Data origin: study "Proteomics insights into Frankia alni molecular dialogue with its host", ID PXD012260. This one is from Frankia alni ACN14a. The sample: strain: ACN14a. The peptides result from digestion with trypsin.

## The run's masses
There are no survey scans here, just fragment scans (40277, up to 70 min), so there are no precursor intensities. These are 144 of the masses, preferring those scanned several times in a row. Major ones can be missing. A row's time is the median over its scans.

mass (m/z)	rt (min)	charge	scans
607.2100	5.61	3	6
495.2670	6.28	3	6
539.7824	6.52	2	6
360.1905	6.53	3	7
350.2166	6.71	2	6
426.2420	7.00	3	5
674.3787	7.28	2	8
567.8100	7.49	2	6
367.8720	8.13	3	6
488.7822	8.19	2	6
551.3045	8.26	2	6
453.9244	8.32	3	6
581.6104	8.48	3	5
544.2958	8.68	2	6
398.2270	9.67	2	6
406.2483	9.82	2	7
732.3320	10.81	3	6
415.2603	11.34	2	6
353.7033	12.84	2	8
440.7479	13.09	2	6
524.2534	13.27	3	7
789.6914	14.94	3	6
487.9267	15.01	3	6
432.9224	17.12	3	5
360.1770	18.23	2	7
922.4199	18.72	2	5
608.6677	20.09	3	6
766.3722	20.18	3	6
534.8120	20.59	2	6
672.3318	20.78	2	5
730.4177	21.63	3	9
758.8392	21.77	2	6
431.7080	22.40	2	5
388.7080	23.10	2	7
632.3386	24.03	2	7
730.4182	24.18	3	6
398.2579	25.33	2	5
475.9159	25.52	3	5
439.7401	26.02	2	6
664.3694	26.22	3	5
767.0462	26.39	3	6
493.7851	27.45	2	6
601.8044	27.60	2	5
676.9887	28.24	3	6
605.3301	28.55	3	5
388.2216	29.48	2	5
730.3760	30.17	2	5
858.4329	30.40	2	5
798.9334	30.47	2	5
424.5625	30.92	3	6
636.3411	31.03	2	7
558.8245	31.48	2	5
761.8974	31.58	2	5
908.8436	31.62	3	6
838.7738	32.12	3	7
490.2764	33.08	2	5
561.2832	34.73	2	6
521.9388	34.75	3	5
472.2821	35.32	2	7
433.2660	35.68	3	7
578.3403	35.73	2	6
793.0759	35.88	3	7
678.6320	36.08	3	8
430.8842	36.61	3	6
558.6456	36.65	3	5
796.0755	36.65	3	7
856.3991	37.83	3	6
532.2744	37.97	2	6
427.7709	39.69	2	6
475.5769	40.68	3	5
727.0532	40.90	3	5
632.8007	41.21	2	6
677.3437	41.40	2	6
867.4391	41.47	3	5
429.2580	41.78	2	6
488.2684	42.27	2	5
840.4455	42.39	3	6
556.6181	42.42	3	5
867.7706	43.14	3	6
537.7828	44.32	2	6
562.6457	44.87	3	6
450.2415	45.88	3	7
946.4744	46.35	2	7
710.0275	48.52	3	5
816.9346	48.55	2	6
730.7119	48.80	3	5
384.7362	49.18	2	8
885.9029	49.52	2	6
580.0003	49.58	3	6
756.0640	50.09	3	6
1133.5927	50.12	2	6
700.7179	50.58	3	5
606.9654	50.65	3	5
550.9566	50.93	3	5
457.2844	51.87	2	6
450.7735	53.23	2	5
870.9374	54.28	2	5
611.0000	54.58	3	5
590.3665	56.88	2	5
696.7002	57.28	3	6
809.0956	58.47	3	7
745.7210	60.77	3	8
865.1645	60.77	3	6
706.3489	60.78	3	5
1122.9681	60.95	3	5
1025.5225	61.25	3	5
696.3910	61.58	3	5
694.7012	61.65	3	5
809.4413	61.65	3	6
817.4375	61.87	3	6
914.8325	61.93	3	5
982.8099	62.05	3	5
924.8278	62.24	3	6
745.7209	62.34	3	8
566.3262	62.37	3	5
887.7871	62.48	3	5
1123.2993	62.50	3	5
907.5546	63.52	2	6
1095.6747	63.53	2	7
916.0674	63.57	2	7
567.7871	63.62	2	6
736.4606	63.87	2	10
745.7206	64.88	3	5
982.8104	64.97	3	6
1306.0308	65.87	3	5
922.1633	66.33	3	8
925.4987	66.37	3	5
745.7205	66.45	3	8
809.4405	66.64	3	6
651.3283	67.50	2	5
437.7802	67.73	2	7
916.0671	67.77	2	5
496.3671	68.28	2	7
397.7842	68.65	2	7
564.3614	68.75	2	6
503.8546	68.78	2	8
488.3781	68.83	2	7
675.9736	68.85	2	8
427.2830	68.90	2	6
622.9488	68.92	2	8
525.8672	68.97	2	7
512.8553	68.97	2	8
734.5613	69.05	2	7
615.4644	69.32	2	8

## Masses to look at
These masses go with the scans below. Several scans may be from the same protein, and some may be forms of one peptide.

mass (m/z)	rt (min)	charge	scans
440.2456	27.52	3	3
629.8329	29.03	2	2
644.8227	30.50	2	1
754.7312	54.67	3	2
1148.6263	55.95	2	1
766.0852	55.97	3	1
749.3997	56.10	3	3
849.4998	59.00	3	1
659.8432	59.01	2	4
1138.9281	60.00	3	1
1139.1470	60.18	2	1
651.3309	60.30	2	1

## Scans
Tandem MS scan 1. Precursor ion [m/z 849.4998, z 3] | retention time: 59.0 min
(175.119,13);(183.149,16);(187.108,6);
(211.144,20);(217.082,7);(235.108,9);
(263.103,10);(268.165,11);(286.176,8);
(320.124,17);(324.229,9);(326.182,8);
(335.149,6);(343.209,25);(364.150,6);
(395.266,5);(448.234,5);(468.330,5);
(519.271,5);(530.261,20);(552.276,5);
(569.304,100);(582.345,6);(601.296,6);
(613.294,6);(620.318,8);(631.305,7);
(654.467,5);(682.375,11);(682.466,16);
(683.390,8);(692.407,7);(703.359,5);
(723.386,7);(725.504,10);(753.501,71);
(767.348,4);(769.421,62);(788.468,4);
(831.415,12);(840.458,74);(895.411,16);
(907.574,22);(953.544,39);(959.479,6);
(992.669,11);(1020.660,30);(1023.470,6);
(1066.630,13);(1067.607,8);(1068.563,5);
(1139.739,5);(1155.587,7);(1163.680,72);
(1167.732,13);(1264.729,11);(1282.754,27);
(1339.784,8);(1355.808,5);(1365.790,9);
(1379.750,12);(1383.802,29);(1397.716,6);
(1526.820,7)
Likeliest peptide: IRVVTIAPGLFDTPLLASLPEPAR
Estimated confidence: 90%
Lower-ranked matches: none
Peak identities:
- 175.119: y1 +R
- 343.209: y3 +PA
- 569.304: y5 +PE
- 769.421: y7 +SL
- 840.458: y8 +A
- 953.544: y9 +L
- 1066.630: y10 +L
- 1163.680: y11 +P
- 582.345: y11^2
- 1264.729: y12 +T
- 1379.750: y13 +D
- 1526.820: y14 +F
- 468.330: b4
- 682.466: b6 +TI
- 753.501: b7 +A
- 907.574: b9 +PG
- 1020.660: b10 +L
- 1167.732: b11 +F
- 1282.754: b12 +D
- 1383.802: b13 +T
- 692.407: b13^2
- 326.182: y3-NH3
- 552.276: y5-NH3
- 1365.790: b13-H2O
- 788.468: b15-H2O^2
- 654.467: a6
- 725.504: a7
- 992.669: a10
- 1139.739: a11
- 1355.808: a13
- 183.149: int PL-CO
- 211.144: int PL
- 217.082: int DT
- 268.165: int PGL
- 286.176: int TIA
- 324.229: int PLL
- 364.150: int FDT
- 395.266: int PLLA
- 631.305: int PGLFDT
Apparently also in the isolation window: DFGIPLHIFDIEQQGAM[Oxidation]TAIC[Carbamidomethyl]R (3+), giving b2 263.103, b3 320.124, y2 335.149, y3 448.234, y4 519.271, b5 530.261, y5 620.318, y8 895.411, y9 1023.470, b10 1155.587, b12 1397.716

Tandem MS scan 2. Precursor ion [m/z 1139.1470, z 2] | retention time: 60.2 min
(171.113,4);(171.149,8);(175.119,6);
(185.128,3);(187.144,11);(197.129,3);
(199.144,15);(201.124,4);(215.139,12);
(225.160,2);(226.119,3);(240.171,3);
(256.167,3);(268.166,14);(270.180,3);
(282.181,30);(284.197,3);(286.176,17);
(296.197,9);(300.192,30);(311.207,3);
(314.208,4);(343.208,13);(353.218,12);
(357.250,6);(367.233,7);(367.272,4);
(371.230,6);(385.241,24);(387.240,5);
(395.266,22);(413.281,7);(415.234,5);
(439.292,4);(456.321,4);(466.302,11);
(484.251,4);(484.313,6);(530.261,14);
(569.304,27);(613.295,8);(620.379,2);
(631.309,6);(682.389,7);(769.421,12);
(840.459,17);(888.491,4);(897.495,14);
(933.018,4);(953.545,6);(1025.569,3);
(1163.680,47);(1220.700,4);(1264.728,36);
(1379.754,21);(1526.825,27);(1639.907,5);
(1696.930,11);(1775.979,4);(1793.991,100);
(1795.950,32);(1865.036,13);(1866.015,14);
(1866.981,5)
Relative to scan 1, the neutral mass is about 269.20 Da lighter. Shared peaks include that scan's y5, y7, y8, y9, y11, y12, y13 and y14. Shifted by that mass: that scan's b7 to 484.313 (b5 here).
Likeliest peptide: VVTIAPGLFDTPLLASLPEPAR
Estimated confidence: 99%
Lower-ranked matches: none
Peak identities:
- 175.119: y1 +R
- 343.208: y3 +PA
- 569.304: y5 +PE
- 682.389: y6 +L
- 769.421: y7 +S
- 840.459: y8 +A
- 953.545: y9 +L
- 1163.680: y11 +PL
- 1264.728: y12 +T
- 1379.754: y13 +D
- 1526.825: y14 +F
- 1639.907: y15 +L
- 1696.930: y16 +G
- 1793.991: y17 +P
- 897.495: y17^2
- 1865.036: y18 +A
- 933.018: y18^2
- 199.144: b2 +VV
- 300.192: b3 +T
- 413.281: b4 +I
- 484.313: b5 +A
- 1775.979: y17-H2O
- 888.491: y17-H2O^2
- 282.181: b3-H2O
- 395.266: b4-H2O
- 466.302: b5-H2O
- 620.379: b7-H2O
- 171.149: a2
- 456.321: a5
- 171.113: int GL
- 185.128: int IA
- 187.144: int TI-CO
- 197.129: int TI-H2O
- 201.124: int VT
- 215.139: int TI
- 226.119: int APG
- 268.166: int PGL
- 286.176: int TIA
- 296.197: int VTI-H2O
- 314.208: int VTI
- 415.234: int PGLF
- 530.261: int PGLFD
- 631.309: int PGLFDT

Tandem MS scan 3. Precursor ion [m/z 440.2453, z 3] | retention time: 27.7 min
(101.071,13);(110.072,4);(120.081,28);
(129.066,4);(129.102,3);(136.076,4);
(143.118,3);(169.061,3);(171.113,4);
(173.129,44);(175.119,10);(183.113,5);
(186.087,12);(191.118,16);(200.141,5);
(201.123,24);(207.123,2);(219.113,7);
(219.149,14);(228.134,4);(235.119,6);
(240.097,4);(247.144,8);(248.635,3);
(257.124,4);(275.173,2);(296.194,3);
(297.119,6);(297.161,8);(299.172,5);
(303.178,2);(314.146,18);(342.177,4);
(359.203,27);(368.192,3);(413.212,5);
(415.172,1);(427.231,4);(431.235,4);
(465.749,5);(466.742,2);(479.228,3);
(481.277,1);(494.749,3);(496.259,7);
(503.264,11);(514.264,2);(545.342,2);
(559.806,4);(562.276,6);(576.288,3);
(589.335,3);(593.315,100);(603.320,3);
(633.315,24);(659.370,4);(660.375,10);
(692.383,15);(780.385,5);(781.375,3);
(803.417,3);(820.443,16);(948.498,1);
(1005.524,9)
Likeliest peptide: ISLGQQVPHPSR
Estimated confidence: 99%
Lower-ranked matches: none
Peak identities:
- 175.119: y1 +R
- 359.203: y3 +PS
- 496.259: y4 +H
- 248.635: y4^2
- 593.315: y5 +P
- 297.161: y5^2
- 692.383: y6 +V
- 820.443: y7 +Q
- 948.498: y8 +Q
- 1005.524: y9 +G
- 503.264: y9^2
- 559.806: y10^2 +L
- 603.320: y11^2 +S
- 201.123: b2 +IS
- 342.177: y3-NH3
- 576.288: y5-NH3
- 803.417: y7-NH3
- 465.749: y8-H2O^2
- 494.749: y9-NH3^2
- 183.113: b2-H2O
- 296.194: b3-H2O
- 481.277: b5-H2O
- 173.129: a2
- 143.118: int LG-CO
- 171.113: int LG
- 186.087: int GQ
- 200.141: int QV-CO
- 207.123: int PH-CO
- 228.134: int QV
- 235.119: int PH
- 257.124: int QQ
- 299.172: int LGQ
- 314.146: int GQQ
- 413.212: int GQQV
- 427.231: int LGQQ
- 101.071: imm Q
- 110.072: imm H

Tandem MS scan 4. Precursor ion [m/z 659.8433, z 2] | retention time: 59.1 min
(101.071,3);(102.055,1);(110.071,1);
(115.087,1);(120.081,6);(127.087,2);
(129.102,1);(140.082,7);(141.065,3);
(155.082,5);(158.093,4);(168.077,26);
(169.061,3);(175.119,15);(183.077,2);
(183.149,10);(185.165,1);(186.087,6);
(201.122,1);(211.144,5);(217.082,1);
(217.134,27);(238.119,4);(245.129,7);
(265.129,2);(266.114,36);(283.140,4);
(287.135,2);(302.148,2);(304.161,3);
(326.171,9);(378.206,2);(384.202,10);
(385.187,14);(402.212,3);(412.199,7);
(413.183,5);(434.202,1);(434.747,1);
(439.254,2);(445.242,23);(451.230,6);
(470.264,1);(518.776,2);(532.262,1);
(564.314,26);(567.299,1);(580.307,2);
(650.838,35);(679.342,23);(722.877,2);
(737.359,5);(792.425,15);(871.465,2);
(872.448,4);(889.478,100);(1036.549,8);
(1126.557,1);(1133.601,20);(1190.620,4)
Likeliest peptide: QGPFPLDLFER
Estimated confidence: 99%
Lower-ranked matches: none
Peak identities:
- 175.119: y1 +R
- 304.161: y2 +E
- 451.230: y3 +F
- 564.314: y4 +L
- 679.342: y5 +D
- 792.425: y6 +L
- 889.478: y7 +P
- 445.242: y7^2
- 1036.549: y8 +F
- 518.776: y8^2
- 1133.601: y9 +P
- 567.299: y9^2
- 1190.620: y10 +G
- 186.087: b2 +QG
- 283.140: b3 +P
- 287.135: y2-NH3
- 434.202: y3-NH3
- 871.465: y7-H2O
- 872.448: y7-NH3
- 168.077: b2-H2O
- 169.061: b2-NH3
- 265.129: b3-H2O
- 266.114: b3-NH3
- 412.199: b4-H2O
- 413.183: b4-NH3
- 737.359: b7-H2O
- 1126.557: b10-H2O
- 101.071: a1
- 158.093: a2
- 650.838: parent-H2O^2
- 127.087: int GP-CO
- 155.082: int GP
- 183.149: int PL-CO
- 211.144: int PL
- 217.134: int PF-CO
- 245.129: int PF
- 302.148: int GPF
- 326.171: int PLD
- 439.254: int PLDL
- 102.055: imm E
- 120.081: imm F

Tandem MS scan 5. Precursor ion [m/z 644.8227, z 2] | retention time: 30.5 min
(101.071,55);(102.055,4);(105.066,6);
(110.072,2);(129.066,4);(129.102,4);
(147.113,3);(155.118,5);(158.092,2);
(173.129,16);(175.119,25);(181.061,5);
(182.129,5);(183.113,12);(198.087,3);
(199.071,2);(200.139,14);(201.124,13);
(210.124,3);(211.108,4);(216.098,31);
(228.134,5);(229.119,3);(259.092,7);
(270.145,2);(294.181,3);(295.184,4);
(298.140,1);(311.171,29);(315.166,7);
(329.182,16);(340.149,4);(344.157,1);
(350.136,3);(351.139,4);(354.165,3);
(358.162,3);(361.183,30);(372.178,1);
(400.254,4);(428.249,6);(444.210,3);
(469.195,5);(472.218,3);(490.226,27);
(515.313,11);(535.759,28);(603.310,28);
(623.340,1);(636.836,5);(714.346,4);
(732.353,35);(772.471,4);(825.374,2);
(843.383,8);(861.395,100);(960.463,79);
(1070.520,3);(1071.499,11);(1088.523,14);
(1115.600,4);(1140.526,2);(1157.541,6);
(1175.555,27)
Likeliest peptide: ISQVEEIEGER
Estimated confidence: 99%
Lower-ranked matches: none
Peak identities:
- 175.119: y1 +R
- 361.183: y3 +GE
- 490.226: y4 +E
- 603.310: y5 +I
- 732.353: y6 +E
- 861.395: y7 +E
- 960.463: y8 +V
- 1088.523: y9 +Q
- 1175.555: y10 +S
- 201.124: b2 +IS
- 329.182: b3 +Q
- 428.249: b4 +V
- 158.092: y1-NH3
- 344.157: y3-NH3
- 472.218: y4-H2O
- 714.346: y6-H2O
- 843.383: y7-H2O
- 1070.520: y9-H2O
- 1071.499: y9-NH3
- 535.759: y9-H2O^2
- 1157.541: y10-H2O
- 183.113: b2-H2O
- 311.171: b3-H2O
- 173.129: a2
- 400.254: a4
- 198.087: int SQ-H2O
- 200.139: int QV-CO
- 211.108: int VE-H2O
- 216.098: int SQ
- 228.134: int QV
- 229.119: int VE
- 259.092: int EE
- 315.166: int SQV
- 340.149: int VEE-H2O
- 354.165: int EEI-H2O
- 358.162: int VEE
- 372.178: int EEI
- 444.210: int SQVE
- 101.071: imm Q
- 102.055: imm E

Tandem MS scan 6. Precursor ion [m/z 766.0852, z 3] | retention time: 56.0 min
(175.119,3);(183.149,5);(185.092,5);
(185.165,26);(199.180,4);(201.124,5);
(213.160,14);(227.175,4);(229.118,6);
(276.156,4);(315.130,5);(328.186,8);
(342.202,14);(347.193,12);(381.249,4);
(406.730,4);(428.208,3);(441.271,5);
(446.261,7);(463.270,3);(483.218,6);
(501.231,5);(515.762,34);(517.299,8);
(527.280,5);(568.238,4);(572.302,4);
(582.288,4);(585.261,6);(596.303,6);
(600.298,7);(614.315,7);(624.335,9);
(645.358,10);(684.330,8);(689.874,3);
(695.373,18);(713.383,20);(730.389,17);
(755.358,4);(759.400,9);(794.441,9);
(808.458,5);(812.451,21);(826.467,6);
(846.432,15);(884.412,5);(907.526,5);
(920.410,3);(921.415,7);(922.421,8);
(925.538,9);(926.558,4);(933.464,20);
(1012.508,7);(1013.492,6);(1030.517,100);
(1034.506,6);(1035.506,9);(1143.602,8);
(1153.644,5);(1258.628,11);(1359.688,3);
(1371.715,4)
Likeliest peptide: LVDAGASVVLLDLPSSNGAAVAEK
Estimated confidence: 99%
Lower-ranked matches: none
Peak identities:
- 276.156: y2 +EK
- 347.193: y3 +A
- 446.261: y4 +V
- 517.299: y5 +A
- 645.358: y7 +GA
- 759.400: y8 +N
- 846.432: y9 +S
- 933.464: y10 +S
- 1030.517: y11 +P
- 515.762: y11^2
- 1143.602: y12 +L
- 572.302: y12^2
- 1258.628: y13 +D
- 1371.715: y14 +L
- 213.160: b2 +LV
- 328.186: b3 +D
- 527.280: b6 +AGA
- 614.315: b7 +S
- 713.383: b8 +V
- 812.451: b9 +V
- 925.538: b10 +L
- 1153.644: b12 +LD
- 1012.508: y11-H2O
- 1013.492: y11-NH3
- 596.303: b7-H2O
- 695.373: b8-H2O
- 794.441: b9-H2O
- 907.526: b10-H2O
- 185.165: a2
- 185.092: int PS
- 199.180: int LL-CO
- 201.124: int LD-CO
- 227.175: int LL
- 229.118: int LD
- 315.130: int DAGA
- 342.202: int LLD
- 441.271: int VLLD

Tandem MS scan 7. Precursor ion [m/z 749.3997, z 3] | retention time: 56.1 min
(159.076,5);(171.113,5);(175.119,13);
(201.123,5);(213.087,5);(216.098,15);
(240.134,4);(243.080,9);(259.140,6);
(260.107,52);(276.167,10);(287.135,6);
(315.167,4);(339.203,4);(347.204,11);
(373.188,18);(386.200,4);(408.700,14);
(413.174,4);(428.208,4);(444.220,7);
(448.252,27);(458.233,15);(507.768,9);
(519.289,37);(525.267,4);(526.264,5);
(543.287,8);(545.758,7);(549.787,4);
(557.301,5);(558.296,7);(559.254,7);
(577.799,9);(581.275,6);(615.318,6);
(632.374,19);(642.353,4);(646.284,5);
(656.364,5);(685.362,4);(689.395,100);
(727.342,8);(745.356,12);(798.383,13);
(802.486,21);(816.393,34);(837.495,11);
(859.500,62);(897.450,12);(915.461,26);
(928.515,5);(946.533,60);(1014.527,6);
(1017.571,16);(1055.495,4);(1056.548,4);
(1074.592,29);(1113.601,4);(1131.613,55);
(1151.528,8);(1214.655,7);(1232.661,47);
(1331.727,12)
Likeliest peptide: MQIADSVAVVTGGASGLGLATATR
Estimated confidence: 99%
Lower-ranked matches: none
Peak identities:
- 175.119: y1 +R
- 276.167: y2 +T
- 347.204: y3 +A
- 448.252: y4 +T
- 519.289: y5 +A
- 632.374: y6 +L
- 689.395: y7 +G
- 802.486: y8 +L
- 859.500: y9 +G
- 946.533: y10 +S
- 1017.571: y11 +A
- 1074.592: y12 +G
- 1131.613: y13 +G
- 1232.661: y14 +T
- 1331.727: y15 +V
- 260.107: b2 +MQ
- 373.188: b3 +I
- 559.254: b5 +AD
- 646.284: b6 +S
- 745.356: b7 +V
- 816.393: b8 +A
- 915.461: b9 +V
- 1014.527: b10 +V
- 259.140: y2-NH3
- 928.515: y10-H2O
- 1113.601: y13-H2O
- 557.301: y13-H2O^2
- 1214.655: y14-H2O
- 243.080: b2-NH3
- 727.342: b7-H2O
- 798.383: b8-H2O
- 897.450: b9-H2O
- 159.076: int TG
- 171.113: int VA
- 201.123: int VT
- 216.098: int TGG
- 287.135: int TGGA
- 315.167: int VTGG

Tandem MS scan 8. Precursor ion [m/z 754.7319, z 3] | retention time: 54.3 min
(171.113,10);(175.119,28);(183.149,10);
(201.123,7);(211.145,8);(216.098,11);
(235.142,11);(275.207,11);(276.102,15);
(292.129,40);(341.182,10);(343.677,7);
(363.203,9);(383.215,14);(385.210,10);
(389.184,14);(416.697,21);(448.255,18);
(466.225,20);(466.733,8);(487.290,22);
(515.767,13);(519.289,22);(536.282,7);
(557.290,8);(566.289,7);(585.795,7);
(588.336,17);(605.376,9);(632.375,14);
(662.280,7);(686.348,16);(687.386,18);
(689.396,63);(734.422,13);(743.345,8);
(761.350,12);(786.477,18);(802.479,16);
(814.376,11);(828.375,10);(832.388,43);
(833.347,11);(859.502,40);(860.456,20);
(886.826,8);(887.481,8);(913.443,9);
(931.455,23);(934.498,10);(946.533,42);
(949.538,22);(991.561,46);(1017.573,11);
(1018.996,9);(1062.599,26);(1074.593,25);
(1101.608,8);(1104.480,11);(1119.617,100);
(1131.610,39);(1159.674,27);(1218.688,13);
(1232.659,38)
Compared with scan 7, this peptide measures about 16.00 Da heavier. Recurring here: scan 7's y7, y8, y9, y10, y11, y12, y13 and y14. Shifted by that mass: that scan's b2 to 276.102, b3 to 389.184, b6 to 662.280, b7 to 761.350, b8 to 832.388.
Likeliest peptide: M[Oxidation]QIADSVAVVTGGASGLGLATATR
Estimated confidence: 99%
Lower-ranked matches: none
Peak identities:
- 175.119: y1 +R
- 448.255: y4 +TAT
- 519.289: y5 +A
- 632.375: y6 +L
- 689.396: y7 +G
- 802.479: y8 +L
- 859.502: y9 +G
- 946.533: y10 +S
- 1017.573: y11 +A
- 1074.593: y12 +G
- 1131.610: y13 +G
- 1232.659: y14 +T
- 276.102: b2 +M[Oxidation]Q
- 389.184: b3 +I
- 662.280: b6 +ADS
- 761.350: b7 +V
- 832.388: b8 +A
- 931.455: b9 +V
- 743.345: b7-H2O
- 814.376: b8-H2O
- 913.443: b9-H2O
- 171.113: int VA
- 201.123: int VT
- 216.098: int TGG

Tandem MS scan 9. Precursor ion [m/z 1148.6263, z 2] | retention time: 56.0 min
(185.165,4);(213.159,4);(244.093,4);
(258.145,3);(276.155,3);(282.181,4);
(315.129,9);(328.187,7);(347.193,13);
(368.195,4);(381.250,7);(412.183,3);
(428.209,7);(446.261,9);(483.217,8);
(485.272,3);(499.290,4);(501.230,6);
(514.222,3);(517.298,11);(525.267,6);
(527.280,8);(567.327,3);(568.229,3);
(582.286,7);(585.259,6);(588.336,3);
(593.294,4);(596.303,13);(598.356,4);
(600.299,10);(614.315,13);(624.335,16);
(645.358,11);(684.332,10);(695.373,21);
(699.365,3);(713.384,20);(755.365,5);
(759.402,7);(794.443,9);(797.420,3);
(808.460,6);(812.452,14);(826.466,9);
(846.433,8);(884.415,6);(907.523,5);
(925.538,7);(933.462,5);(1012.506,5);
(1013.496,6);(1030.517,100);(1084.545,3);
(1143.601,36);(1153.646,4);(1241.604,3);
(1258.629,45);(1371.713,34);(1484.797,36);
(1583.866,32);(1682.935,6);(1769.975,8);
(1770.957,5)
The same neutral mass as scan 6, in a different charge state and at about the same time. Recurring here: that scan's y7, y8, y9, y10, y11, y12, y13 and y14.
Likeliest peptide: LVDAGASVVLLDLPSSNGAAVAEK
Estimated confidence: 99%
Lower-ranked matches: none
Peak identities:
- 276.155: y2 +EK
- 347.193: y3 +A
- 446.261: y4 +V
- 517.298: y5 +A
- 588.336: y6 +A
- 645.358: y7 +G
- 759.402: y8 +N
- 846.433: y9 +S
- 933.462: y10 +S
- 1030.517: y11 +P
- 1143.601: y12 +L
- 1258.629: y13 +D
- 1371.713: y14 +L
- 1484.797: y15 +L
- 1583.866: y16 +V
- 1682.935: y17 +V
- 1769.975: y18 +S
- 213.159: b2 +LV
- 328.187: b3 +D
- 527.280: b6 +AGA
- 614.315: b7 +S
- 713.384: b8 +V
- 812.452: b9 +V
- 925.538: b10 +L
- 1153.646: b12 +LD
- 258.145: y2-H2O
- 499.290: y5-H2O
- 1012.506: y11-H2O
- 1013.496: y11-NH3
- 1241.604: y13-NH3
- 596.303: b7-H2O
- 695.373: b8-H2O
- 794.443: b9-H2O
- 907.523: b10-H2O
- 185.165: a2
- 244.093: int DAG
- 315.129: int DAGA
- 514.222: int PSSNGA

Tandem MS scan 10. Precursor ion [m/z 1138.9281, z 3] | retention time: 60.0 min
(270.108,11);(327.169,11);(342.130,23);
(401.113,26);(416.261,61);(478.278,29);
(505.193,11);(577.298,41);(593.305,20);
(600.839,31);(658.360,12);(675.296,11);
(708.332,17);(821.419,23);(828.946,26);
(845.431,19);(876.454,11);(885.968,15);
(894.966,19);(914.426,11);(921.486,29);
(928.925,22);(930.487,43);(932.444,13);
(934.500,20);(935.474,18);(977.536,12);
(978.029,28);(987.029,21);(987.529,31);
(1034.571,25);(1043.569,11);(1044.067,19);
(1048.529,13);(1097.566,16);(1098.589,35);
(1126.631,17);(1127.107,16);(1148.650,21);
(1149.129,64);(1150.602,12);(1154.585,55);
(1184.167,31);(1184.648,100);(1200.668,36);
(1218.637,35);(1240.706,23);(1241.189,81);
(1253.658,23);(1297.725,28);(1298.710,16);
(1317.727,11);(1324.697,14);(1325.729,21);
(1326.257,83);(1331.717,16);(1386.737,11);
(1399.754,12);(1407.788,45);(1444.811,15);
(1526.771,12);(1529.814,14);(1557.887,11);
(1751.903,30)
Likeliest peptide: LGSPDEYGLLATQIIANPMLN[Deamidated]GETIRLDGAIR as its M+2 isotope
Estimated confidence: 90%
Lower-ranked matches: none
Peak identities:
- 416.261: y4
- 1200.668: y11
- 600.839: y11^2
- 658.360: y12^2 +N[Deamidated]
- 828.946: y15^2 +PML
- 885.968: y16^2 +N
- 921.486: y17^2 +A
- 978.029: y18^2 +I
- 1034.571: y19^2 +I
- 1098.589: y20^2 +Q
- 1149.129: y21^2 +T
- 1184.648: y22^2 +A
- 1241.189: y23^2 +L
- 1297.725: y24^2 +L
- 1326.257: y25^2 +G
- 1407.788: y26^2 +Y
- 1529.814: y28^2 +DE
- 932.444: b9
- 1126.631: y10-NH3
- 1317.727: y25-NH3^2
- 914.426: b9-H2O
- 342.130: int PDE
- 505.193: int PDEY

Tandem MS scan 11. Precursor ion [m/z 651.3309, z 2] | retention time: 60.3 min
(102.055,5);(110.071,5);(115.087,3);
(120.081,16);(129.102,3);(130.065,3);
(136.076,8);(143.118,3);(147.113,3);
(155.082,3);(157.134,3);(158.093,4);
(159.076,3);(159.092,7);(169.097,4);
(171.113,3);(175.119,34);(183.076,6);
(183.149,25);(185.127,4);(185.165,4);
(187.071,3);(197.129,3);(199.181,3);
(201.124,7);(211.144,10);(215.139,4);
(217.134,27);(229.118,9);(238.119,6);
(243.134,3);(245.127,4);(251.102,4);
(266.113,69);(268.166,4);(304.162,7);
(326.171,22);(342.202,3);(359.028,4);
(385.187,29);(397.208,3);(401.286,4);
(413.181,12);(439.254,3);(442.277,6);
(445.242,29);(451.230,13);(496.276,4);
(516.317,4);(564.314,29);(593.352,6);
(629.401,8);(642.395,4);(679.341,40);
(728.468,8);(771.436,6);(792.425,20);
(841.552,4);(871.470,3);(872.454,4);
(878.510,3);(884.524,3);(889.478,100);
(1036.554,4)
Compared with scan 4, the neutral mass is about 17.02 Da lighter. The peaks in common include scan 4's y2, y3, y4, y5, y6, y7, y7^2 and y8. Moved by the same mass: that scan's b3 to 266.113.
Likeliest peptide: [Gln->pyro-Glu]-QGPFPLDLFER
Estimated confidence: 99%
Lower-ranked matches: none
Peak identities:
- 175.119: y1 +R
- 304.162: y2 +E
- 451.230: y3 +F
- 564.314: y4 +L
- 679.341: y5 +D
- 792.425: y6 +L
- 889.478: y7 +P
- 445.242: y7^2
- 1036.554: y8 +F
- 266.113: b3 +[Gln->pyro-Glu]-QGP
- 413.181: b4 +F
- 158.093: y1-NH3
- 871.470: y7-H2O
- 872.454: y7-NH3
- 238.119: a3
- 385.187: a4
- 155.082: int GP
- 183.149: int PL-CO
- 201.124: int LD-CO
- 211.144: int PL
- 217.134: int PF-CO
- 229.118: int LD
- 245.127: int PF
- 326.171: int PLD
- 342.202: int LDL
- 439.254: int PLDL
- 102.055: imm E
- 120.081: imm F

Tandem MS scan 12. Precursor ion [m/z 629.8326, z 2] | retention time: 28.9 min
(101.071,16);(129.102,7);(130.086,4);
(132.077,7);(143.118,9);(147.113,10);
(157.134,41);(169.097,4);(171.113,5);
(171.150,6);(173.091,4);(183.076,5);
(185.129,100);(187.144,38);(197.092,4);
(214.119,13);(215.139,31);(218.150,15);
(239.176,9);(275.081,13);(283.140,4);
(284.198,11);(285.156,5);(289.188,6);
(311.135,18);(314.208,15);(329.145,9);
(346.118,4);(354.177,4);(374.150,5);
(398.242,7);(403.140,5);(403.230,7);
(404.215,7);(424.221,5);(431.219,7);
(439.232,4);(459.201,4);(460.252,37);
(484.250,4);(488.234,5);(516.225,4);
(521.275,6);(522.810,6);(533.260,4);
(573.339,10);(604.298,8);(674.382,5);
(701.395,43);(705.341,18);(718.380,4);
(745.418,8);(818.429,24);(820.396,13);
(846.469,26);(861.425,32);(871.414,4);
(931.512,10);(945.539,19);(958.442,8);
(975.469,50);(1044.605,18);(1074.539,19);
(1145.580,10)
Likeliest peptide: IAVNC[Carbamidomethyl]AGIGNAAK
Estimated confidence: 99%
Lower-ranked matches: none
Peak identities:
- 147.113: y1 +K
- 218.150: y2 +A
- 289.188: y3 +A
- 403.230: y4 +N
- 460.252: y5 +G
- 573.339: y6 +I
- 701.395: y8 +AG
- 861.425: y9 +C[Carbamidomethyl]
- 431.219: y9^2
- 975.469: y10 +N
- 488.234: y10^2
- 1074.539: y11 +V
- 1145.580: y12 +A
- 185.129: b2 +IA
- 284.198: b3 +V
- 398.242: b4 +N
- 129.102: y1-H2O
- 130.086: y1-NH3
- 958.442: y10-NH3
- 157.134: a2
- 143.118: int AV-CO
- 171.113: int AV
- 214.119: int VN
- 275.081: int NC[Carbamidomethyl]
- 285.156: int AVN
- 346.118: int NC[Carbamidomethyl]A
- 374.150: int VNC[Carbamidomethyl]
- 403.140: int NC[Carbamidomethyl]AG

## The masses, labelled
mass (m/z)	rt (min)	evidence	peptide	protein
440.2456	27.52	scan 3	ISLGQQVPHPSR	Oxidoreductase (Q0RGG7)
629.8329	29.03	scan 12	IAVNC[Carbamidomethyl]AGIGNAAK	Oxidoreductase (Q0RGG7)
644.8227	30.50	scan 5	ISQVEEIEGER	Oxidoreductase (Q0RGG7)
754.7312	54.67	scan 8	M[Oxidation]QIADSVAVVTGGASGLGLATATR	Oxidoreductase (Q0RGG7)
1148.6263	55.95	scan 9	LVDAGASVVLLDLPSSNGAAVAEK	Oxidoreductase (Q0RGG7)
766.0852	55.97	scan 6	LVDAGASVVLLDLPSSNGAAVAEK	Oxidoreductase (Q0RGG7)
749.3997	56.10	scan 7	MQIADSVAVVTGGASGLGLATATR	Oxidoreductase (Q0RGG7)
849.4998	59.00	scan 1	IRVVTIAPGLFDTPLLASLPEPAR	Oxidoreductase (Q0RGG7)
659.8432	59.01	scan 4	QGPFPLDLFER	Oxidoreductase (Q0RGG7)
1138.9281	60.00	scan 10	LGSPDEYGLLATQIIANPMLN[Deamidated]GETIRLDGAIR as its M+2 isotope	Oxidoreductase (Q0RGG7)
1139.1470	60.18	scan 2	VVTIAPGLFDTPLLASLPEPAR	Oxidoreductase (Q0RGG7)
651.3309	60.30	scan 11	[Gln->pyro-Glu]-QGPFPLDLFER	Oxidoreductase (Q0RGG7)

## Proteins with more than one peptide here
- Scans 1, 2, 3, 4, 5, 6, 7, 8, 9, 10, 11 and 12: 9 peptides of Oxidoreductase (FRAAL4779, Q0RGG7). These scans cover residues 1-48, 81-93, 98-108, 128-138 and 182-249 of its 253 residues.